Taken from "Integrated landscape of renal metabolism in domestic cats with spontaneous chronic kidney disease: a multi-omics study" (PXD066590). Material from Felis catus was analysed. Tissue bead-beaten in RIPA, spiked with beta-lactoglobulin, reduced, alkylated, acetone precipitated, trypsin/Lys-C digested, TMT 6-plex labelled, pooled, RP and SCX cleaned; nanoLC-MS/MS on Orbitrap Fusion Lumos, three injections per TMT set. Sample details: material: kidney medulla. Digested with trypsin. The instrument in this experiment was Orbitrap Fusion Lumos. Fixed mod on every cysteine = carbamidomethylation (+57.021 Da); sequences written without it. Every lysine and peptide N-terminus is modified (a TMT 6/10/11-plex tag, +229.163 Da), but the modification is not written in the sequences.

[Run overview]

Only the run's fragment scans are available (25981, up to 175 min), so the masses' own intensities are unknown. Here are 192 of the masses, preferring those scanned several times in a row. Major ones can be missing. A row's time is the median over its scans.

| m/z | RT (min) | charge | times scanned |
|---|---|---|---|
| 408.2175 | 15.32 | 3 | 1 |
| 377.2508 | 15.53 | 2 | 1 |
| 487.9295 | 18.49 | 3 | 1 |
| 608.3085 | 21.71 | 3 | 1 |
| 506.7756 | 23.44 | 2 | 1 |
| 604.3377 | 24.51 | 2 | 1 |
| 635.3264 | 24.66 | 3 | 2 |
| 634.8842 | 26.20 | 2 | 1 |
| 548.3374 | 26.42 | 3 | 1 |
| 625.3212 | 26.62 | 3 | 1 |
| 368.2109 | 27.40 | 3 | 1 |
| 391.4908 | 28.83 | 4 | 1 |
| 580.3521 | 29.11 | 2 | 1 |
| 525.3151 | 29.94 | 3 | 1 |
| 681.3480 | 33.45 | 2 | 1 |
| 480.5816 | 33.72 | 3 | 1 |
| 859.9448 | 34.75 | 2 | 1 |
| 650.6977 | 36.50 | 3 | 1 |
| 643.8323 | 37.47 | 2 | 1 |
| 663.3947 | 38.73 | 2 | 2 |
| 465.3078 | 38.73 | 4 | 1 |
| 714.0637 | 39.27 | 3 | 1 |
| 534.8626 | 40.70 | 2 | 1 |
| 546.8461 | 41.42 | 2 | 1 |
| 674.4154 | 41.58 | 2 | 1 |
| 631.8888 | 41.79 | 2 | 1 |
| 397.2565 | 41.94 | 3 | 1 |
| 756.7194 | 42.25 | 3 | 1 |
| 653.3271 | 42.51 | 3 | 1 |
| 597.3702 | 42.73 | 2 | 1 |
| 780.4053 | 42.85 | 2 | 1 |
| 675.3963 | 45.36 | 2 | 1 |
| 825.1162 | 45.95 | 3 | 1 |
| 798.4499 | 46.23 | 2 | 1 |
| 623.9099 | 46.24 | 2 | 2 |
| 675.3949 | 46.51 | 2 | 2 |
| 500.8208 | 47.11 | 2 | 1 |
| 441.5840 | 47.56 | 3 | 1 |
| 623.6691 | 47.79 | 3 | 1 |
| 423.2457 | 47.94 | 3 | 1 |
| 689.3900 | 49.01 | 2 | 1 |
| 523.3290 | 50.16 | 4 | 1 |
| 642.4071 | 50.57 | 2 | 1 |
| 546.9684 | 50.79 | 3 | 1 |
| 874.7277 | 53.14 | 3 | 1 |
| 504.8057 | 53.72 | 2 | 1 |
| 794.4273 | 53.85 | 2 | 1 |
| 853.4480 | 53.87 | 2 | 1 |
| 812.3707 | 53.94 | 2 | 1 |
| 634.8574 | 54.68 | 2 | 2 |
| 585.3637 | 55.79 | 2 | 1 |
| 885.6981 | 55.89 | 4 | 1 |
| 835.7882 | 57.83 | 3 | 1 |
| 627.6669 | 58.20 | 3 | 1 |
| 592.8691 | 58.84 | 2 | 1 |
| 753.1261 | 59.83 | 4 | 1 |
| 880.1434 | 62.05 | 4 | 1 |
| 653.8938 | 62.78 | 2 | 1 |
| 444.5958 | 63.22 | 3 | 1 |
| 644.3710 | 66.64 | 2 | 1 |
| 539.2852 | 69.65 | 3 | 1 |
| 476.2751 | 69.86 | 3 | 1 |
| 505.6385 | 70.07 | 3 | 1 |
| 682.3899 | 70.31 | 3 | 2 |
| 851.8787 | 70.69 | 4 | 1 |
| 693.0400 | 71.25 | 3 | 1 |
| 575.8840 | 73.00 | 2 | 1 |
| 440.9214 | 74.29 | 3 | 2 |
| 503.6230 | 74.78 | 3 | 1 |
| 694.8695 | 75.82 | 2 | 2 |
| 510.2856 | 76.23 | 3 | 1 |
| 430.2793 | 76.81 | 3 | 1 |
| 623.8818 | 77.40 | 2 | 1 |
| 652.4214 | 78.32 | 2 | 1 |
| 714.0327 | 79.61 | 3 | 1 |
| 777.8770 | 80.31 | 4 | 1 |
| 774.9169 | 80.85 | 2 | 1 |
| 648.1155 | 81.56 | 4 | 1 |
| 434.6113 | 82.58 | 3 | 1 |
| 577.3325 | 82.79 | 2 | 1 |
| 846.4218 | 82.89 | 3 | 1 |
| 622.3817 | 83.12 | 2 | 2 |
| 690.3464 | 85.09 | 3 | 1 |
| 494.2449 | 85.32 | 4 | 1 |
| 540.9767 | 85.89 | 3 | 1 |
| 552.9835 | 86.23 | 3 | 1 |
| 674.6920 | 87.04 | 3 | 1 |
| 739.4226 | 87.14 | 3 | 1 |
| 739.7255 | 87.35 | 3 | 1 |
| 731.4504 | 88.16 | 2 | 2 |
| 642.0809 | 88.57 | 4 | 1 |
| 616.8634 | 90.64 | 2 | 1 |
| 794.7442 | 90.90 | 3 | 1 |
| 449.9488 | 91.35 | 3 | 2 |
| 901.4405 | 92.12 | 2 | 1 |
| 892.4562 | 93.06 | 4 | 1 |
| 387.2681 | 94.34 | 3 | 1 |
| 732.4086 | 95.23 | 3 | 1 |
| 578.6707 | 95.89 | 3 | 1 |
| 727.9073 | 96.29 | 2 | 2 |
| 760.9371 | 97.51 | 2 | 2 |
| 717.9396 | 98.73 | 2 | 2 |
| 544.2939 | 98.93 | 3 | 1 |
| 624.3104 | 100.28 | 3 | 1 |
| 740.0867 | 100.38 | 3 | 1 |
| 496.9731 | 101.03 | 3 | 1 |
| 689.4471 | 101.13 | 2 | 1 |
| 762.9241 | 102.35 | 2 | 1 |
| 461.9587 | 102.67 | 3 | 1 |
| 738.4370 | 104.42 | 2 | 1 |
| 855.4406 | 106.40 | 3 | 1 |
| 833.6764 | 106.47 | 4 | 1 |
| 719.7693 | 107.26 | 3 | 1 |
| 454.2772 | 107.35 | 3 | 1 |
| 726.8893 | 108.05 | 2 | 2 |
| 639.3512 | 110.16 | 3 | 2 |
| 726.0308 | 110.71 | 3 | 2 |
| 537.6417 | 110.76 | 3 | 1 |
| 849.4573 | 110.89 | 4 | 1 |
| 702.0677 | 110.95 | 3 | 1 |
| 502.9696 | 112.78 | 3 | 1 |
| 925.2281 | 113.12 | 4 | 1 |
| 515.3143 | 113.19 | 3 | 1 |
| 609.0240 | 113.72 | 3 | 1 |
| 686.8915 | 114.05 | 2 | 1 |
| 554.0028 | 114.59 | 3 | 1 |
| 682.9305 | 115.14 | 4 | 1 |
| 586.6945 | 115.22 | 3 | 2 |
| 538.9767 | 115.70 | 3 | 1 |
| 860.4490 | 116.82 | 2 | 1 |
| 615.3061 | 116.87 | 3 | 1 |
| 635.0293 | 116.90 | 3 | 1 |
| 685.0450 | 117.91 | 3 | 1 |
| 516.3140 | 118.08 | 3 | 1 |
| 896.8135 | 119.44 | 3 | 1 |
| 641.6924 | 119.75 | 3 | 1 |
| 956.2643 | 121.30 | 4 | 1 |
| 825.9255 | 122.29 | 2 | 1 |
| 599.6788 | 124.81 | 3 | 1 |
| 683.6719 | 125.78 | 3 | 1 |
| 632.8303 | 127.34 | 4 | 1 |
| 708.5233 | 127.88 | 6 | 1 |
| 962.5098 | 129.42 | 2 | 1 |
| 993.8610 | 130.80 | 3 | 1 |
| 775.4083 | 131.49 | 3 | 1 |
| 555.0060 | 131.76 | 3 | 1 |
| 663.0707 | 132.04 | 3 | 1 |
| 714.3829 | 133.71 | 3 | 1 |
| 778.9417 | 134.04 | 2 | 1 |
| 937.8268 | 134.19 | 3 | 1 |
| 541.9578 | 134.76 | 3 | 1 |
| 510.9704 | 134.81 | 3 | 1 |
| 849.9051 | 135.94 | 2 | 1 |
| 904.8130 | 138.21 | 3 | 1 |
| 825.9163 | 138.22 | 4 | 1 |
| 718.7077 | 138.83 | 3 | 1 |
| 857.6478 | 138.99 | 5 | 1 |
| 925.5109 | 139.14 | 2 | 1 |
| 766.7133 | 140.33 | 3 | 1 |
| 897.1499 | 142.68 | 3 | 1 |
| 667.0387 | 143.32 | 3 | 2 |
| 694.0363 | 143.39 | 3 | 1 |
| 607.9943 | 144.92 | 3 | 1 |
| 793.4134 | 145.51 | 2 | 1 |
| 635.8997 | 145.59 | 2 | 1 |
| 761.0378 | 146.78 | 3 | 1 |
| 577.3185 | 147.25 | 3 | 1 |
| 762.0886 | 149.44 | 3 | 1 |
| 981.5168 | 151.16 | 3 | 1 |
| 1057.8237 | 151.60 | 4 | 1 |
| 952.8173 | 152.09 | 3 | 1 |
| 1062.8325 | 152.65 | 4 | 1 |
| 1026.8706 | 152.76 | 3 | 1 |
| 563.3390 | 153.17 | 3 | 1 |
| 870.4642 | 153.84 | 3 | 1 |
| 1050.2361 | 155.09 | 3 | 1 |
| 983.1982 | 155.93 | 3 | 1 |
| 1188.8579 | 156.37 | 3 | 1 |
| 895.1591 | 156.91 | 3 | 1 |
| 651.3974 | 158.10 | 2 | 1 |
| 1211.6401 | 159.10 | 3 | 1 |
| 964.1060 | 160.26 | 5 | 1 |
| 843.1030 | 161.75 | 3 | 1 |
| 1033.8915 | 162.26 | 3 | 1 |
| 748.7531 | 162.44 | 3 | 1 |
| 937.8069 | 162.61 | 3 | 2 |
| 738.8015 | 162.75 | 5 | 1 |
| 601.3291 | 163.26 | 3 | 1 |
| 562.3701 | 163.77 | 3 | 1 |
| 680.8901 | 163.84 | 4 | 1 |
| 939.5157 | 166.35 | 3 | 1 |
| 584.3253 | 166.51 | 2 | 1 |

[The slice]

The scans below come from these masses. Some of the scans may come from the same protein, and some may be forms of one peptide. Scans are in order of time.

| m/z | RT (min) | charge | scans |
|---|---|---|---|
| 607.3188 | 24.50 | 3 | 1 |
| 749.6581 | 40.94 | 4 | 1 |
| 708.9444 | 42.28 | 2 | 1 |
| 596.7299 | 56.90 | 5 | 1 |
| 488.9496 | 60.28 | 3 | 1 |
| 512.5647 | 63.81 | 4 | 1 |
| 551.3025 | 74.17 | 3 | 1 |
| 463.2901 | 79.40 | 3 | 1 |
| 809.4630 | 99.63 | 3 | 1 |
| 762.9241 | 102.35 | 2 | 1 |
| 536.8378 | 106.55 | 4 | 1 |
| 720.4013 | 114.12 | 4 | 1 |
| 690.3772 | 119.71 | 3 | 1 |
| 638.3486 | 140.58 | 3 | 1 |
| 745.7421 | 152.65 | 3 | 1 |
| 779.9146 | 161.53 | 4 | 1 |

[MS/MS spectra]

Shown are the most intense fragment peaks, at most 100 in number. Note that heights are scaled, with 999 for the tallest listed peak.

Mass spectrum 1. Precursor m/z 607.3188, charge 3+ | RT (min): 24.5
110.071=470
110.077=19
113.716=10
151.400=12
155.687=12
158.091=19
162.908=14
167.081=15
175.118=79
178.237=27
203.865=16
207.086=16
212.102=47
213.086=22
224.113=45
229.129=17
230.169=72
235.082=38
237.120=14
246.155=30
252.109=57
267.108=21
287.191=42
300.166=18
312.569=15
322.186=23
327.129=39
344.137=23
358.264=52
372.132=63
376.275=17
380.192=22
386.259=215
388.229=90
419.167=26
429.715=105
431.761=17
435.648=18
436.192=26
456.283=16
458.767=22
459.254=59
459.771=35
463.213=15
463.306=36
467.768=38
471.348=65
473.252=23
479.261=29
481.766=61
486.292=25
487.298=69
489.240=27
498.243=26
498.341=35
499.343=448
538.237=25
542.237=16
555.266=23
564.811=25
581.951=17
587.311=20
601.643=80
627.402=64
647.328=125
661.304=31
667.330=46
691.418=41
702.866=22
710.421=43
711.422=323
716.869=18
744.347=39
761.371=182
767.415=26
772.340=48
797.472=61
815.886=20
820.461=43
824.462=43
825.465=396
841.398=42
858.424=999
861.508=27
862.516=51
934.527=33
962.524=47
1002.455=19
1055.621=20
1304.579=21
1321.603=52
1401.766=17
Likeliest peptide: GVIPDNHPNCVAAAR
Confidence in the match: almost certain, 99%
Other contenders: none
Protein: 2-hydroxyacyl-CoA lyase (HACL1, A0ABI7ZXF7)
Matched peaks: y1 at 175.118; y2 at 246.155; y4 at 388.229; y5 at 487.298; y6 at 647.328; y7 at 761.371; y8 at 858.424; y8++ at 429.715; y9++ at 498.243; y10++ at 555.266; y12 at 1321.603; y12++ at 661.304; b1 at 287.191; b2 at 386.259; b3 at 499.343; b5 at 711.422; b6 at 825.465; b7 at 962.524; b7++ at 481.766; b9++ at 587.311; b10++ at 667.330; b11++ at 716.869; y1-NH3 at 158.091; y2-NH3 at 229.129; y3-NH3 at 300.166; y7-NH3 at 744.347; y8-NH3 at 841.398; y12-NH3 at 1304.579; b7-NH3++ at 473.252; a2 at 358.264; a3 at 471.348; a6 at 797.472; a7 at 934.527; prec-NH3+++ at 601.643; int. PN at 212.102; int. PD at 213.086; int. NH-CO at 224.113; int. NH at 252.109; int. PDN at 327.129; int. PNC at 372.132; int. PNCVA at 542.237; Imm-H at 110.071; whole tag at 230.169

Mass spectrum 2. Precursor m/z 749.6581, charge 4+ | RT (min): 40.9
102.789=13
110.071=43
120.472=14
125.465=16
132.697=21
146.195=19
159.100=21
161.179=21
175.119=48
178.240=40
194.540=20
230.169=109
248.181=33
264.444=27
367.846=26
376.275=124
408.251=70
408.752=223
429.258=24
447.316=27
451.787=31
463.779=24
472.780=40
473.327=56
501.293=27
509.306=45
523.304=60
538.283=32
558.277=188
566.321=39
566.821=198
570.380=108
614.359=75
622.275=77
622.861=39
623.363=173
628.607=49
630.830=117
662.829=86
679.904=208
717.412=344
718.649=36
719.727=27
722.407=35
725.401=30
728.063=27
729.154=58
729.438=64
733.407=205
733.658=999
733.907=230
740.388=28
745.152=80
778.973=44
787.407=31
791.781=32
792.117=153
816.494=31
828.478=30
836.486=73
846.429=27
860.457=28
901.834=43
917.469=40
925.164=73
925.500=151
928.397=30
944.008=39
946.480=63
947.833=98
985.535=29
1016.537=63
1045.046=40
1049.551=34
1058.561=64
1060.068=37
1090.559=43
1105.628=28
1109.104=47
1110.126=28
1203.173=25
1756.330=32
Likeliest peptide: KGGDQTSLLVVDKETDHM(+15.99)YR
Confidence in the match: almost certain, 99%
Other contenders: none
Protein: PDZ domain-containing protein (PDZK1, A0ABI7ZKX1)
Matched peaks: y1 at 175.119; y4 at 622.275; y8++ at 662.829; y16++ at 1090.559; b4 at 816.494; b4++ at 408.752; b5++ at 472.780; b6++ at 523.304; b7++ at 566.821; b8++ at 623.363; b9++ at 679.904; b10++ at 729.438; b11++ at 778.973; b12++ at 836.486; b16+++ at 792.117; y4-CH4SO at 558.277; y8-CH4SO++ at 630.830; y16-CH4SO++ at 1058.561; b5-H2O++ at 463.779; b8-H2O++ at 614.359; prec-CH4SO++++ at 733.658; prec-H2O++++ at 745.152; Imm-H at 110.071; whole tag at 230.169; prec-CH4SO++++ 13C at 733.907

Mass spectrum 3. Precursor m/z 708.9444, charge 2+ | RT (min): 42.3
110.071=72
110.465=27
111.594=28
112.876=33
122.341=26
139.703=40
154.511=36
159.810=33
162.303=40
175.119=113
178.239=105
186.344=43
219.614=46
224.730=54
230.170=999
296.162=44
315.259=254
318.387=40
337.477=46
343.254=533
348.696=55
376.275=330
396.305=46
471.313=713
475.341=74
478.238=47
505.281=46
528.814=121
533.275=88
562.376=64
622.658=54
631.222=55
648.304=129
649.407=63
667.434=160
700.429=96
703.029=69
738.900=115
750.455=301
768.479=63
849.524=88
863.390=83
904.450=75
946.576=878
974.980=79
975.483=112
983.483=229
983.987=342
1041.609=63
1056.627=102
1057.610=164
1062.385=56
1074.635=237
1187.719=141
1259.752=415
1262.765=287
Likeliest peptide: IQPVTSSVK
Confidence in the match: almost certain, 99%
Other contenders: none
Protein: NADPH--cytochrome P450 reductase (POR, A0ABI7WFQ3)
Matched peaks: y1 at 376.275; y2 at 475.341; y3 at 562.376; y4 at 649.407; y5 at 750.455; y6 at 849.524; y7 at 946.576; y8 at 1074.635; b1 at 343.254; b2 at 471.313; b4 at 667.434; b5 at 768.479; b8 at 1041.609; y8-H2O at 1056.627; y8-NH3 at 1057.610; y8-H2O++ at 528.814; a1 at 315.259; prec-NH3++ at 700.429; whole tag at 230.170

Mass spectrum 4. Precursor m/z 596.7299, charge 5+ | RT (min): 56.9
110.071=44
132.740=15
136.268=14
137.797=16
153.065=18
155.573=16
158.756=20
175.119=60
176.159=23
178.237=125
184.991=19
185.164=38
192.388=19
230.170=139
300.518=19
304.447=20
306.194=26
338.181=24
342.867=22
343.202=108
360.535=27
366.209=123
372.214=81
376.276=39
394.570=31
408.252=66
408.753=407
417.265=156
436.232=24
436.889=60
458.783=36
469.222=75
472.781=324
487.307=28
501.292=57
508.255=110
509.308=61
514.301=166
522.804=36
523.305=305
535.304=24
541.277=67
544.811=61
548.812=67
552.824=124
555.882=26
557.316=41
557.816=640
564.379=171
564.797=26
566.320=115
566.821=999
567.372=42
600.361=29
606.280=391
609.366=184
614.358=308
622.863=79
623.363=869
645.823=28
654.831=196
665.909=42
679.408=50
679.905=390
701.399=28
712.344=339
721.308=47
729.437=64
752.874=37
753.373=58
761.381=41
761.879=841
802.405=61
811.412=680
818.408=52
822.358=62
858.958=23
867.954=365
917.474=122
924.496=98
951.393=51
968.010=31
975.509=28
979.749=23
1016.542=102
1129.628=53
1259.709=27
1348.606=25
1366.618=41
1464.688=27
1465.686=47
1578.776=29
Compared with scan 2, the neutral mass is about 15.99 Da lighter. Shared peaks include that scan's b4++, b5++, b6++, b7++, b8++, b9++, b10++ and y1. Moved by the same mass, divided by the ion's charge: scan 2's y4 to 606.280, y8++ to 654.831.
Likeliest peptide: KGGDQTSLLVVDKETDHMYR
Confidence in the match: almost certain, 99%
Other contenders: none
Protein: PDZ domain-containing protein (PDZK1, A0ABI7ZKX1)
Matched peaks: y1 at 175.119; y2 at 338.181; y3 at 469.222; y4 at 606.280; y5 at 721.308; y6 at 822.358; y7 at 951.393; y8++ at 654.831; y8+++ at 436.889; y9++ at 712.344; y10++ at 761.879; y10+++ at 508.255; y11++ at 811.412; y11+++ at 541.277; y12++ at 867.954; y13++ at 924.496; y14++ at 968.010; b4++ at 408.753; b5++ at 472.781; b6++ at 523.305; b7++ at 566.821; b8++ at 623.363; b9++ at 679.905; b10++ at 729.437; y8-H2O++ at 645.823; y10-H2O++ at 752.874; y11-H2O++ at 802.405; b6-H2O++ at 514.301; b7-H2O++ at 557.816; b8-H2O++ at 614.358; int. KE at 487.307; int. VDKE at 701.399; Imm-H at 110.071; whole tag at 230.170; y10-H2O++ 13C at 753.373

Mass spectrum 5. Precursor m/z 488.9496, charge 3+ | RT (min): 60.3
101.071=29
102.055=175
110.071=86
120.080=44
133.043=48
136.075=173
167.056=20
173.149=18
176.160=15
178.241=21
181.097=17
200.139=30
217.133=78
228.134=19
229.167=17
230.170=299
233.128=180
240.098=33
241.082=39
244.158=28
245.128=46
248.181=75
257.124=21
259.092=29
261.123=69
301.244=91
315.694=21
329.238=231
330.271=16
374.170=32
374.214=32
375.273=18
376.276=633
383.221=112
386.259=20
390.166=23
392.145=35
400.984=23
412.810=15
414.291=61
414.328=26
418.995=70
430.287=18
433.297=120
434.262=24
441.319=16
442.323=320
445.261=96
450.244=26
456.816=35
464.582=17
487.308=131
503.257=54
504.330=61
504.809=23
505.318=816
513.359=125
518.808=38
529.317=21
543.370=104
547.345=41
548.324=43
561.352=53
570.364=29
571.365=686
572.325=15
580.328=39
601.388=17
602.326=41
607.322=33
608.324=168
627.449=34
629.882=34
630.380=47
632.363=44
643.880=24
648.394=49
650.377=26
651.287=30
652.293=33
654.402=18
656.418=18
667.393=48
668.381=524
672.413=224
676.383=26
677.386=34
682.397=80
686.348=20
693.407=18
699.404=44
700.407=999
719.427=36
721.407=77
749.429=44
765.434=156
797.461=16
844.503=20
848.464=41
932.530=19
Likeliest peptide: VLEEPYEK
Confidence in the match: almost certain, 99%
Other contenders: none
Protein: PDZ domain-containing protein (PDZK1, A0ABI7ZKX1)
Matched peaks: y1 at 376.276; y2 at 505.318; y3 at 668.381; y4 at 765.434; y4++ at 383.221; b1 at 329.238; b2 at 442.323; b3 at 571.365; b4 at 700.407; b5 at 797.461; y2-H2O at 487.308; y2-H2O++ at 244.158; y3-H2O at 650.377; y4-H2O++ at 374.214; y6-H2O++ at 503.257; b4-H2O at 682.397; a1 at 301.244; a2 at 414.328; a3 at 543.370; a4 at 672.413; int. PY-CO at 233.128; int. EE-H2O at 241.082; int. EE at 259.092; int. PY at 261.123; int. EPY at 390.166; Imm-E at 102.055; Imm-Y at 136.075; whole tag at 230.170

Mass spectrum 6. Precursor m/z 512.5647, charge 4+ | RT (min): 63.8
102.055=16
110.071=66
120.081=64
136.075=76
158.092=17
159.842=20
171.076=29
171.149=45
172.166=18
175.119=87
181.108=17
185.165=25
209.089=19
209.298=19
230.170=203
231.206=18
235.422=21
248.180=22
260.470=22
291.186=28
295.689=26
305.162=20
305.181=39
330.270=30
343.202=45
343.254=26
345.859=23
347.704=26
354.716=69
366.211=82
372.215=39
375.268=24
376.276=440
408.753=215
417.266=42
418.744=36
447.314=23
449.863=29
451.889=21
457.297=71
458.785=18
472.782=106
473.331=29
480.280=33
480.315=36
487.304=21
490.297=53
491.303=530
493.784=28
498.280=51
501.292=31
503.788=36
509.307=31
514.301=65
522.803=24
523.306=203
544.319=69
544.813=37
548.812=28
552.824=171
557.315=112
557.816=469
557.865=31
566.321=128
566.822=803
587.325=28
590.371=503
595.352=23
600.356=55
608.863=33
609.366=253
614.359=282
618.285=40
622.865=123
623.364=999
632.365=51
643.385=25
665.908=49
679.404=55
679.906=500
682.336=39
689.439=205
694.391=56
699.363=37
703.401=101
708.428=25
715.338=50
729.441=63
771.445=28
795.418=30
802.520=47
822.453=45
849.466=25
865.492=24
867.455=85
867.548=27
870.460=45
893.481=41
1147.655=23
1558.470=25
Compared with scan 4, this peptide measures about 932.38 Da lighter. Recurring here: that scan's b4++, b5++, b6++, b7++, b8++, b9++ and b10++. Shifted by that mass, divided by the ion's charge: that scan's y10++ to 295.689 (y3++ here).
Likeliest peptide: KGGDQTSLLVVDK
Confidence in the match: almost certain, 99%
Other contenders: none
Protein: PDZ domain-containing protein (PDZK1, A0ABI7ZKX1)
Matched peaks: y1 at 376.276; y2 at 491.303; y3 at 590.371; y3++ at 295.689; y4 at 689.439; y5 at 802.520; b4++ at 408.753; b5++ at 472.782; b6++ at 523.306; b7++ at 566.822; b8++ at 623.364; b9++ at 679.906; b10++ at 729.441; b6-H2O++ at 514.301; b7-H2O++ at 557.816; b8-H2O++ at 614.359; whole tag at 230.170

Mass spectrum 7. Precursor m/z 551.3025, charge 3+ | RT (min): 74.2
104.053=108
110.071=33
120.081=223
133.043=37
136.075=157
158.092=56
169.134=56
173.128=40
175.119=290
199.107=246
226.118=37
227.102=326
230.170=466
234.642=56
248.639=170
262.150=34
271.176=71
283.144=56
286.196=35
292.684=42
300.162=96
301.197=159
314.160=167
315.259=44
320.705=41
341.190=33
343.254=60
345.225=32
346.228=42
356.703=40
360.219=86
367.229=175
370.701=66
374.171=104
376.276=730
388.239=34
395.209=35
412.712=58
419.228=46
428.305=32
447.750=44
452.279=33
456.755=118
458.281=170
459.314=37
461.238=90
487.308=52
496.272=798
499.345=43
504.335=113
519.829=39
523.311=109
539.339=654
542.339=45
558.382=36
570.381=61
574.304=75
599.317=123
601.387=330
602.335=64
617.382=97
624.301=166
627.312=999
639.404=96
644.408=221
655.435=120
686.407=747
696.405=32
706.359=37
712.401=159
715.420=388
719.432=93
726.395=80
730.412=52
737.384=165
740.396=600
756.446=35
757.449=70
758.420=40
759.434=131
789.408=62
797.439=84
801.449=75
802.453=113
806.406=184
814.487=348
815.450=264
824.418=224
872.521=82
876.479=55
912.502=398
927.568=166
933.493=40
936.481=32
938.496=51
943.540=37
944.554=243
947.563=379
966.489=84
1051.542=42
Likeliest peptide: HEMLPEFYK
Confidence in the match: almost certain, 99%
Other contenders: none
Protein: TATA-binding protein interacting (TIP20) domain-containing protein (CAND1, A0ABI7XIP5)
Matched peaks: y1 at 376.276; y2 at 539.339; y3 at 686.407; y4 at 815.450; y5 at 912.502; y5++ at 456.755; b1 at 367.229; b2 at 496.272; b2++ at 248.639; b3 at 627.312; b3++ at 314.160; b4 at 740.396; b4++ at 370.701; b5++ at 419.228; b6 at 966.489; y4-H2O at 797.439; y5-H2O++ at 447.750; a3 at 599.317; a4 at 712.401; a6 at 938.496; int. PE-CO at 199.107; int. PE at 227.102; int. PEF at 374.171; Imm-M at 104.053; Imm-H at 110.071; Imm-F at 120.081; Imm-Y at 136.075; whole tag at 230.170
Probably mixed in: ACYLSINPQK (3+), giving b2 at 461.238; y2 at 504.335; y3 at 601.387; b3 at 624.301; b4 at 737.384; b5 at 824.418; b7 at 1051.542

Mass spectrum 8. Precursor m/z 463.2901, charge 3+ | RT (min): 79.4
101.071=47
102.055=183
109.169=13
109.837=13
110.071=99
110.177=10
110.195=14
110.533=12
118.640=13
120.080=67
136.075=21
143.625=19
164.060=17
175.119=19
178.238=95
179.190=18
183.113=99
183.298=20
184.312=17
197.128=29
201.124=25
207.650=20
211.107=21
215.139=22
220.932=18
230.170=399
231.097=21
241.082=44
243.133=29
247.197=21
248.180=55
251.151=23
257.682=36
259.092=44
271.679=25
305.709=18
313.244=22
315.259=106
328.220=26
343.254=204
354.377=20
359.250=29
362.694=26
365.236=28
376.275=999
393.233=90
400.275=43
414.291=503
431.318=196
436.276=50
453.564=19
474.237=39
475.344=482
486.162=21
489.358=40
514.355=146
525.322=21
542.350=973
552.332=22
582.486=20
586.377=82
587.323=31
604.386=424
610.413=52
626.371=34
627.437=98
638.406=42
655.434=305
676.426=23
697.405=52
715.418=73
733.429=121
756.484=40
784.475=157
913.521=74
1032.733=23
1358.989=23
Likeliest peptide: IAQLEEVK
Confidence in the match: almost certain, 99%
Other contenders: none
Protein: ATP synthase subunit b (ATP5PB, A0ABI7Z181)
Matched peaks: y1 at 376.275; y2 at 475.344; y3 at 604.386; y4 at 733.429; b1 at 343.254; b2 at 414.291; b3 at 542.350; b4 at 655.434; b5 at 784.475; b6 at 913.521; y1-NH3 at 359.250; y3-H2O at 586.377; y4-H2O at 715.418; b3-NH3 at 525.322; b4-NH3 at 638.406; a1 at 315.259; a3 at 514.355; a4 at 627.437; a5 at 756.484; int. LE-CO at 215.139; int. EE-CO at 231.097; int. EE-H2O at 241.082; int. LE at 243.133; int. EE at 259.092; Imm-Q at 101.071; Imm-E at 102.055; whole tag at 230.170

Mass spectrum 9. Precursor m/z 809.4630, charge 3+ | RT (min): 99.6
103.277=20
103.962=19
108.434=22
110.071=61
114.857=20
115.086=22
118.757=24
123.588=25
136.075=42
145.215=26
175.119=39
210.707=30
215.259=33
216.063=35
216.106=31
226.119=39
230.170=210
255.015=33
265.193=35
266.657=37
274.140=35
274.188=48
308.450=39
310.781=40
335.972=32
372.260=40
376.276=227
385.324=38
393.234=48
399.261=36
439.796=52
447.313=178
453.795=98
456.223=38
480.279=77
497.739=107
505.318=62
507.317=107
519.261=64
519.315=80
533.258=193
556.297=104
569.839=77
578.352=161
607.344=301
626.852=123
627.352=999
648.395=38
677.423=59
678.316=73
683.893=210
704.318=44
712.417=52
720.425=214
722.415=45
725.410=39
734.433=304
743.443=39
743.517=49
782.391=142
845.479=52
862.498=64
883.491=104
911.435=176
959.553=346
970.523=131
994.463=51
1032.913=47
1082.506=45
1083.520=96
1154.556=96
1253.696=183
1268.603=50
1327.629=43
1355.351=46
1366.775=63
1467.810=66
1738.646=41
Likeliest peptide: KGVYMTDITPQGVAMK
Confidence in the match: almost certain, 99%
Other contenders: none
Protein: PDZ domain-containing protein (PDZK1, A0ABI7ZKX1)
Matched peaks: y1 at 376.276; y2 at 507.317; y3 at 578.352; y4 at 677.423; y5 at 734.433; y6 at 862.498; y7 at 959.553; y7++ at 480.279; b3 at 743.517; b3++ at 372.260; b4++ at 453.795; b5++ at 519.315; b6++ at 569.839; b7 at 1253.696; b7++ at 627.352; b8 at 1366.775; b8++ at 683.893; b9 at 1467.810; y6-NH3 at 845.479; b9-H2O++ at 725.410; int. PQ at 226.119; Imm-Y at 136.075; whole tag at 230.170

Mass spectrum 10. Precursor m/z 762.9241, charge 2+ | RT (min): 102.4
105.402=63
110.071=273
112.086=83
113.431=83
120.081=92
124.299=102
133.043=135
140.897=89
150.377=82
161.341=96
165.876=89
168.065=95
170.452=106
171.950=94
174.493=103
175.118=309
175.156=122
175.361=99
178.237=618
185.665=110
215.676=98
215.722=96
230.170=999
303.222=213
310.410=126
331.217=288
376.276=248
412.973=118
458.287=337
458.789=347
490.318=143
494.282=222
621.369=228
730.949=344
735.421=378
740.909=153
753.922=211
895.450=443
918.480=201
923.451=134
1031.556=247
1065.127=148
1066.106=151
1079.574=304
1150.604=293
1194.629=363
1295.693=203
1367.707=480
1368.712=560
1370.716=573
Likeliest peptide: TYIQCIAAISR
Confidence in the match: almost certain, 99%
Other contenders: none
Protein: TATA-binding protein interacting (TIP20) domain-containing protein (CAND1, A0ABI7XIP5)
Matched peaks: y1 at 175.118; y8 at 918.480; y9 at 1031.556; y10 at 1194.629; b1 at 331.217; b2 at 494.282; b4 at 735.421; b5 at 895.450; b7 at 1079.574; b8 at 1150.604; a1 at 303.222; prec-H2O++ at 753.922; Imm-R-NH3 at 112.086; Imm-C(cam) at 133.043; whole tag at 230.170

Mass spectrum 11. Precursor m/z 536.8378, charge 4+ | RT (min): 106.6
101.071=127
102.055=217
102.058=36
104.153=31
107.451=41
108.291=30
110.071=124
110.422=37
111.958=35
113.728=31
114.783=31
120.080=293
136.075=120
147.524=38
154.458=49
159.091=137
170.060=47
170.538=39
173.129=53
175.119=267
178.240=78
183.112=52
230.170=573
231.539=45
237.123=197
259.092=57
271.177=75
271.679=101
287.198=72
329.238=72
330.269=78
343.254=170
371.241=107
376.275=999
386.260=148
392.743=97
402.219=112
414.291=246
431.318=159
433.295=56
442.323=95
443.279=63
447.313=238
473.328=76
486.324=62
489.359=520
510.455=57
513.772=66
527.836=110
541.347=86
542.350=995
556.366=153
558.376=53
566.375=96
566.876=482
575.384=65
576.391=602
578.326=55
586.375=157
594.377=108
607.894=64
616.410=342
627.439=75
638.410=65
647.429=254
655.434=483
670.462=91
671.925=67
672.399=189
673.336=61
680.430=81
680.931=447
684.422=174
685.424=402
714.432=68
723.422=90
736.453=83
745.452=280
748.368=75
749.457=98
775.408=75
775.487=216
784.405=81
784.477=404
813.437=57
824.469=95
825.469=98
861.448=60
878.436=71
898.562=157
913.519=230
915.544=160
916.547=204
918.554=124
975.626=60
Against scan 8, this peptide measures about 756.47 Da heavier. Recurring here: scan 8's b1, b2, b3, b4, b5, b6 and y1.
Likeliest peptide: IAQLEEVKQASIK
Confidence in the match: almost certain, 99%
Other contenders: none
Protein: ATP synthase subunit b (ATP5PB, A0ABI7Z181)
Matched peaks: y1 at 376.275; y2 at 489.359; y3 at 576.391; y4 at 647.429; y5 at 775.487; y6++ at 566.876; y7++ at 616.410; y8++ at 680.931; y9++ at 745.452; b1 at 343.254; b2 at 414.291; b3 at 542.350; b4 at 655.434; b5 at 784.477; b6 at 913.519; b8++ at 685.424; b9++ at 749.457; y3-H2O at 558.376; y7-NH3++ at 607.894; y8-H2O++ at 671.925; y9-H2O++ at 736.453; b4-NH3 at 638.410; a4 at 627.439; int. EE at 259.092; int. KQ at 486.324; int. EVK at 586.375; int. EVKQ at 714.432; Imm-Q at 101.071; Imm-E at 102.055; whole tag at 230.170

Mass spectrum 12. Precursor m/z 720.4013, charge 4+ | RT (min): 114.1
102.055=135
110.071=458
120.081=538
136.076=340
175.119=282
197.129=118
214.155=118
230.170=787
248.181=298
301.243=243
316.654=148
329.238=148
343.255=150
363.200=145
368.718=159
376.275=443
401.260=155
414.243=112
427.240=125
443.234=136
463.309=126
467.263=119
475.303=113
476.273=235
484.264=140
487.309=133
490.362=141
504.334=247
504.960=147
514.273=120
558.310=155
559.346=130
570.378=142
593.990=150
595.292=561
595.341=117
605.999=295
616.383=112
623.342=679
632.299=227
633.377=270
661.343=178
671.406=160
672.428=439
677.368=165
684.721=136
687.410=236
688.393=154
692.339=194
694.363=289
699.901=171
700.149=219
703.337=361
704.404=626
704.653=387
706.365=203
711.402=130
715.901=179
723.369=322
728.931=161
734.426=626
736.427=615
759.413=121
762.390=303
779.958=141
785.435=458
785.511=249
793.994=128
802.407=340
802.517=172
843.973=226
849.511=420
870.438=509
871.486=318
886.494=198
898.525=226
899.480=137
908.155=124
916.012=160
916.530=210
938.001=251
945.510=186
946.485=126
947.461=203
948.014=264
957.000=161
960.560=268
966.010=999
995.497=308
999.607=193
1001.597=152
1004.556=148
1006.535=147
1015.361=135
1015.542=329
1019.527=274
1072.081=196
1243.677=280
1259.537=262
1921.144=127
Likeliest peptide: VM(+15.99)FLLVDEETDKLHTEQK
Confidence in the match: almost certain, 99%
Other contenders: none
Protein: PDZ domain-containing protein (PDZK1, A0ABI7ZKX1)
Matched peaks: y1 at 376.275; y2 at 504.334; y3 at 633.377; y4 at 734.426; y5 at 871.486; y8++ at 728.931; y10++ at 843.973; y11+++ at 605.999; y12++ at 966.010; y13++ at 1015.542; y13+++ at 677.368; y14++ at 1072.081; b1 at 329.238; b2 at 476.273; b3 at 623.342; b4 at 736.427; b5 at 849.511; b12++ at 948.014; b13++ at 1004.556; y2-NH3 at 487.309; y5-H2O++ at 427.240; y12-H2O++ at 957.000; y13-H2O++ at 1006.535; b3-CH4SO at 559.346; b4-CH4SO at 672.428; b5-CH4SO at 785.511; b7-CH4SO at 999.607; a1 at 301.243; a3 at 595.341; prec-CH4SO++++ at 704.404; prec-H2O++++ at 715.901; Imm-E at 102.055; Imm-H at 110.071; Imm-F at 120.081; whole tag at 230.170; prec-CH4SO++++ 13C at 704.653

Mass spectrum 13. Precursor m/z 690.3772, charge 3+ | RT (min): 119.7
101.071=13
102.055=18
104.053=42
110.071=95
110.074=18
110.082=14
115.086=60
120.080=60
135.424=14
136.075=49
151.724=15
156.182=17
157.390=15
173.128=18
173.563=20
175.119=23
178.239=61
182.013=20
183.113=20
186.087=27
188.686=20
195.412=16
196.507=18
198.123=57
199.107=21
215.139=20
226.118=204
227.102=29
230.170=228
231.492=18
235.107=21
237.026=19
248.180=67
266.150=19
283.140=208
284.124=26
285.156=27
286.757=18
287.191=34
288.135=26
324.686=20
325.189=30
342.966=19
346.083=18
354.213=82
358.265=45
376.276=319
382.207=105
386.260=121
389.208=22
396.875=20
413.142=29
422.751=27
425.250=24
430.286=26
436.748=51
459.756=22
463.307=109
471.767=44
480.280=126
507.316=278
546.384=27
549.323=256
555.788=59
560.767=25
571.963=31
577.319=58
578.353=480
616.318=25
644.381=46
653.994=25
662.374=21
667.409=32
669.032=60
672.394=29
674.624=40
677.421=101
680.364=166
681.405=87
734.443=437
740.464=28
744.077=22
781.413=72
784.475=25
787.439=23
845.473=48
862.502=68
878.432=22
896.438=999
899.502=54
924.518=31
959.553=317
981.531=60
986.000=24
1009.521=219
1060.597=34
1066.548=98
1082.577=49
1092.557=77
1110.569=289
Compared with scan 9, this peptide measures about 357.26 Da lighter. Recurring here: that scan's y1, y2, y3, y4, y5, y6, y7 and y7++. Shifted by that mass: scan 9's b3 to 386.260 (b2 here), b7 to 896.438 (b6 here), b8 to 1009.521 (b7 here), b9 to 1110.569 (b8 here).
Likeliest peptide: GVYMTDITPQGVAMK
Confidence in the match: almost certain, 99%
Other contenders: none
Protein: PDZ domain-containing protein (PDZK1, A0ABI7ZKX1)
Matched peaks: y1 at 376.276; y2 at 507.316; y3 at 578.353; y4 at 677.421; y5 at 734.443; y6 at 862.502; y7 at 959.553; y7++ at 480.280; y8 at 1060.597; b1 at 287.191; b2 at 386.260; b3 at 549.323; b4 at 680.364; b5 at 781.413; b6 at 896.438; b7 at 1009.521; b8 at 1110.569; y6-NH3 at 845.473; y7-NH3++ at 471.767; b6-H2O at 878.432; b8-H2O at 1092.557; a2 at 358.265; a7 at 981.531; a8 at 1082.577; int. QG at 186.087; int. PQ-CO at 198.123; int. TP at 199.107; int. IT at 215.139; int. PQ at 226.118; int. PQG at 283.140; int. QGV at 285.156; int. PQGV at 382.207; Imm-Q at 101.071; Imm-M at 104.053; Imm-Y at 136.075; whole tag at 230.170

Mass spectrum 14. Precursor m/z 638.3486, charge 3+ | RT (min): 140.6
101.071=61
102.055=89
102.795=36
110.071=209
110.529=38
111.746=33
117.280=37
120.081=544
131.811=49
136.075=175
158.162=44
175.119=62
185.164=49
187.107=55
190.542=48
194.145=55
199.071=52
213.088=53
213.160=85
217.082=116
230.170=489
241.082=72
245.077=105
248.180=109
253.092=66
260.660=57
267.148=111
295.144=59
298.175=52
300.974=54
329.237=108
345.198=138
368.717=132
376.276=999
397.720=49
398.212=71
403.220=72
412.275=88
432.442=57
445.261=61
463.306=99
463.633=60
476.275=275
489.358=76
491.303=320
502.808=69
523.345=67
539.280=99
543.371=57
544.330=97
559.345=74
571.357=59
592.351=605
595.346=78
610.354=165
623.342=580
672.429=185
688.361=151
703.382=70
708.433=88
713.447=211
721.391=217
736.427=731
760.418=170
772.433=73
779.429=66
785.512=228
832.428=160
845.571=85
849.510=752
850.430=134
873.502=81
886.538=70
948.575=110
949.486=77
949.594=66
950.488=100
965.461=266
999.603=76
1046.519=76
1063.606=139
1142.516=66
Against scan 12, this peptide measures about 965.55 Da lighter. Recurring here: that scan's b1, b2, b3, b4, b5 and y1.
Likeliest peptide: VM(+15.99)FLLVDEETDK
Confidence in the match: almost certain, 99%
Other contenders: none
Protein: PDZ domain-containing protein (PDZK1, A0ABI7ZKX1)
Matched peaks: y1 at 376.276; y2 at 491.303; y3 at 592.351; y4 at 721.391; y5 at 850.430; y6 at 965.461; b1 at 329.237; b2 at 476.275; b3 at 623.342; b4 at 736.427; b5 at 849.510; b6 at 948.575; b7 at 1063.606; y4-H2O at 703.382; y5-H2O at 832.428; y7-H2O at 1046.519; b2-CH4SO at 412.275; b3-CH4SO at 559.345; b4-CH4SO at 672.429; b5-CH4SO at 785.512; b7-CH4SO at 999.603; a3 at 595.346; a4 at 708.433; int. LV-CO at 185.164; int. TD-H2O at 199.071; int. LV at 213.160; int. TD at 217.082; int. DE at 245.077; Imm-E at 102.055; Imm-F at 120.081; whole tag at 230.170

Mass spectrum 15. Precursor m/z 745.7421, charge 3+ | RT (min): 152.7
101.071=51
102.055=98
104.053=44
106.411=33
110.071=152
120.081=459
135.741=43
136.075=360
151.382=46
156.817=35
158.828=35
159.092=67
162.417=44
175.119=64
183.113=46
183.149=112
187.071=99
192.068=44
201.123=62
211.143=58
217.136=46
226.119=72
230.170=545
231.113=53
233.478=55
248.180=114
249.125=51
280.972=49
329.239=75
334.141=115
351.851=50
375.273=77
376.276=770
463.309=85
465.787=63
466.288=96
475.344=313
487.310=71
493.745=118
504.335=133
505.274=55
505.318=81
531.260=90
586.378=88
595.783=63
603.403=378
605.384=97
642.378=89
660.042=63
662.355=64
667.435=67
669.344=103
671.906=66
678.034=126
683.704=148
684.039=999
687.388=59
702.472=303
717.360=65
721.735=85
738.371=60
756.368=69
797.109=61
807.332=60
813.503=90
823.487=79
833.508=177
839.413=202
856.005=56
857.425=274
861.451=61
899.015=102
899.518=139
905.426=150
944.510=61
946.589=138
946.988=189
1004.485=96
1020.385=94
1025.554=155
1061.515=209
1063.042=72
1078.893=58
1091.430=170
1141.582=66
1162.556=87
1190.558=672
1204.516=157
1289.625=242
Likeliest peptide: EYFSTFGEVLMVQVK
Confidence in the match: almost certain, 99%
Other contenders: none
Protein: TAR DNA-binding protein 43 (TARDBP, A0ABI8AKF2)
Matched peaks: y1 at 376.276; y2 at 475.344; y3 at 603.403; y4 at 702.472; y5 at 833.508; y6 at 946.589; b3 at 669.344; b5 at 857.425; b6 at 1004.485; b7 at 1061.515; b8 at 1190.558; b9 at 1289.625; y3-NH3 at 586.378; b4-H2O at 738.371; b5-H2O at 839.413; a8 at 1162.556; int. GE at 187.071; int. TF-H2O at 231.113; int. TF at 249.125; int. FGE at 334.141; Imm-Q at 101.071; Imm-E at 102.055; Imm-M at 104.053; Imm-F at 120.081; Imm-Y at 136.075; whole tag at 230.170

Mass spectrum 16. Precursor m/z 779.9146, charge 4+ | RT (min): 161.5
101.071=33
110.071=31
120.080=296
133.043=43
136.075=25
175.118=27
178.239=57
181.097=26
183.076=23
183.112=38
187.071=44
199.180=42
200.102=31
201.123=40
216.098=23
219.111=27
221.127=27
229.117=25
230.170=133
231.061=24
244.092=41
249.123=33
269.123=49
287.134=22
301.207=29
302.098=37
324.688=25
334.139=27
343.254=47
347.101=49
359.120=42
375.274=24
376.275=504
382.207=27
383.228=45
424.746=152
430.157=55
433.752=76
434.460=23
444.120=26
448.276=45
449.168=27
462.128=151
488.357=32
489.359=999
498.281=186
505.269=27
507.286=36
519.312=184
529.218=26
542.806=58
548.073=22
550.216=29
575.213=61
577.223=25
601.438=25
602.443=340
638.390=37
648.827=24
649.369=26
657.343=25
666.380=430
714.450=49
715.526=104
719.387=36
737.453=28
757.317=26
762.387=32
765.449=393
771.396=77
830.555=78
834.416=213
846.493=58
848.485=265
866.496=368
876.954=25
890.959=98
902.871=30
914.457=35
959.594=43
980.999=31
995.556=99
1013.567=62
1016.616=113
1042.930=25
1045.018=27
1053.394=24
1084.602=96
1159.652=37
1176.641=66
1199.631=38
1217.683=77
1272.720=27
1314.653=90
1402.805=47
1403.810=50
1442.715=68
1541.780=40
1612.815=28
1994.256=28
Likeliest peptide: AFAFVTFADDQVAQSLCGEDLIIK
Confidence in the match: almost certain, 99%
Other contenders: none
Protein: TAR DNA-binding protein 43 (TARDBP, A0ABI8AKF2)
Matched peaks: y1 at 376.275; y2 at 489.359; y3 at 602.443; y4 at 715.526; y5 at 830.555; y6 at 959.594; y7 at 1016.616; y8 at 1176.641; b1 at 301.207; b2 at 448.276; b3 at 519.312; b4 at 666.380; b5 at 765.449; b6 at 866.496; b7 at 1013.567; b8 at 1084.602; b9 at 1199.631; b10 at 1314.653; b11 at 1442.715; b12 at 1541.780; b13 at 1612.815; b6-H2O at 848.485; b7-H2O at 995.556; a4 at 638.390; a5 at 737.453; int. VT-H2O at 183.112; int. AD at 187.071; int. AQ at 200.102; int. VT at 201.123; int. QS at 216.098; int. FA at 219.111; int. TF-CO at 221.127; int. DL at 229.117; int. DD at 231.061; int. DQ at 244.092; int. TF at 249.123; int. AQS-H2O at 269.123; int. AQS at 287.134; int. ADD at 302.098; int. FAD at 334.139; int. CGE at 347.101; int. DDQ at 359.120; int. ADDQ at 430.157; int. FADD at 449.168; int. CGED at 462.128; Imm-Q at 101.071; Imm-F at 120.080; Imm-C(cam) at 133.043; whole tag at 230.170

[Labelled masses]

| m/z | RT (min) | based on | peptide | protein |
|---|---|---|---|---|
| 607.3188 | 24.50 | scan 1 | GVIPDNHPNCVAAAR | HACL1 |
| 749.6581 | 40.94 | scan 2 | KGGDQTSLLVVDKETDHM(+15.99)YR | PDZK1 |
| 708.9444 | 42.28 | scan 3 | IQPVTSSVK | POR |
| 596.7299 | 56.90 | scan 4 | KGGDQTSLLVVDKETDHMYR | PDZK1 |
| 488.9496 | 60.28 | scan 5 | VLEEPYEK | PDZK1 |
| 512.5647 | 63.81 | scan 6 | KGGDQTSLLVVDK | PDZK1 |
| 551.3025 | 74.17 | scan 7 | HEMLPEFYK | CAND1 |
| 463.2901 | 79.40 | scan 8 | IAQLEEVK | ATP5PB |
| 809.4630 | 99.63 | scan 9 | KGVYMTDITPQGVAMK | PDZK1 |
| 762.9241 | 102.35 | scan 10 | TYIQCIAAISR | CAND1 |
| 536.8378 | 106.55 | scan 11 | IAQLEEVKQASIK | ATP5PB |
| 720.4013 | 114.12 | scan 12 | VM(+15.99)FLLVDEETDKLHTEQK | PDZK1 |
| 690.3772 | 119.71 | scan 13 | GVYMTDITPQGVAMK | PDZK1 |
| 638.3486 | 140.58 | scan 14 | VM(+15.99)FLLVDEETDK | PDZK1 |
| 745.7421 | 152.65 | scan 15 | EYFSTFGEVLMVQVK | TARDBP |
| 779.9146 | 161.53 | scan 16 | AFAFVTFADDQVAQSLCGEDLIIK | TARDBP |

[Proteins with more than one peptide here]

- Scans 2, 4, 5, 6, 9, 12, 13 and 14: 7 peptides of PDZ domain-containing protein (PDZK1, A0ABI7ZKX1). These scans cover residues 231-246, 282-299, 385-404 and 504-511 of its 592 residues.
- Scans 7 and 10: 2 peptides of TATA-binding protein interacting (TIP20) domain-containing protein (CAND1, A0ABI7XIP5). These scans cover residues 233-243 and 365-373 of its 1230 residues.
- Scans 8 and 11: 2 peptides of ATP synthase subunit b (ATP5PB, A0ABI7Z181). These scans cover residues 162-174 of its 286 residues.
- Scans 15 and 16: 2 peptides of TAR DNA-binding protein 43 (TARDBP, A0ABI8AKF2). These scans cover residues 122-136 and 228-251 of its 414 residues.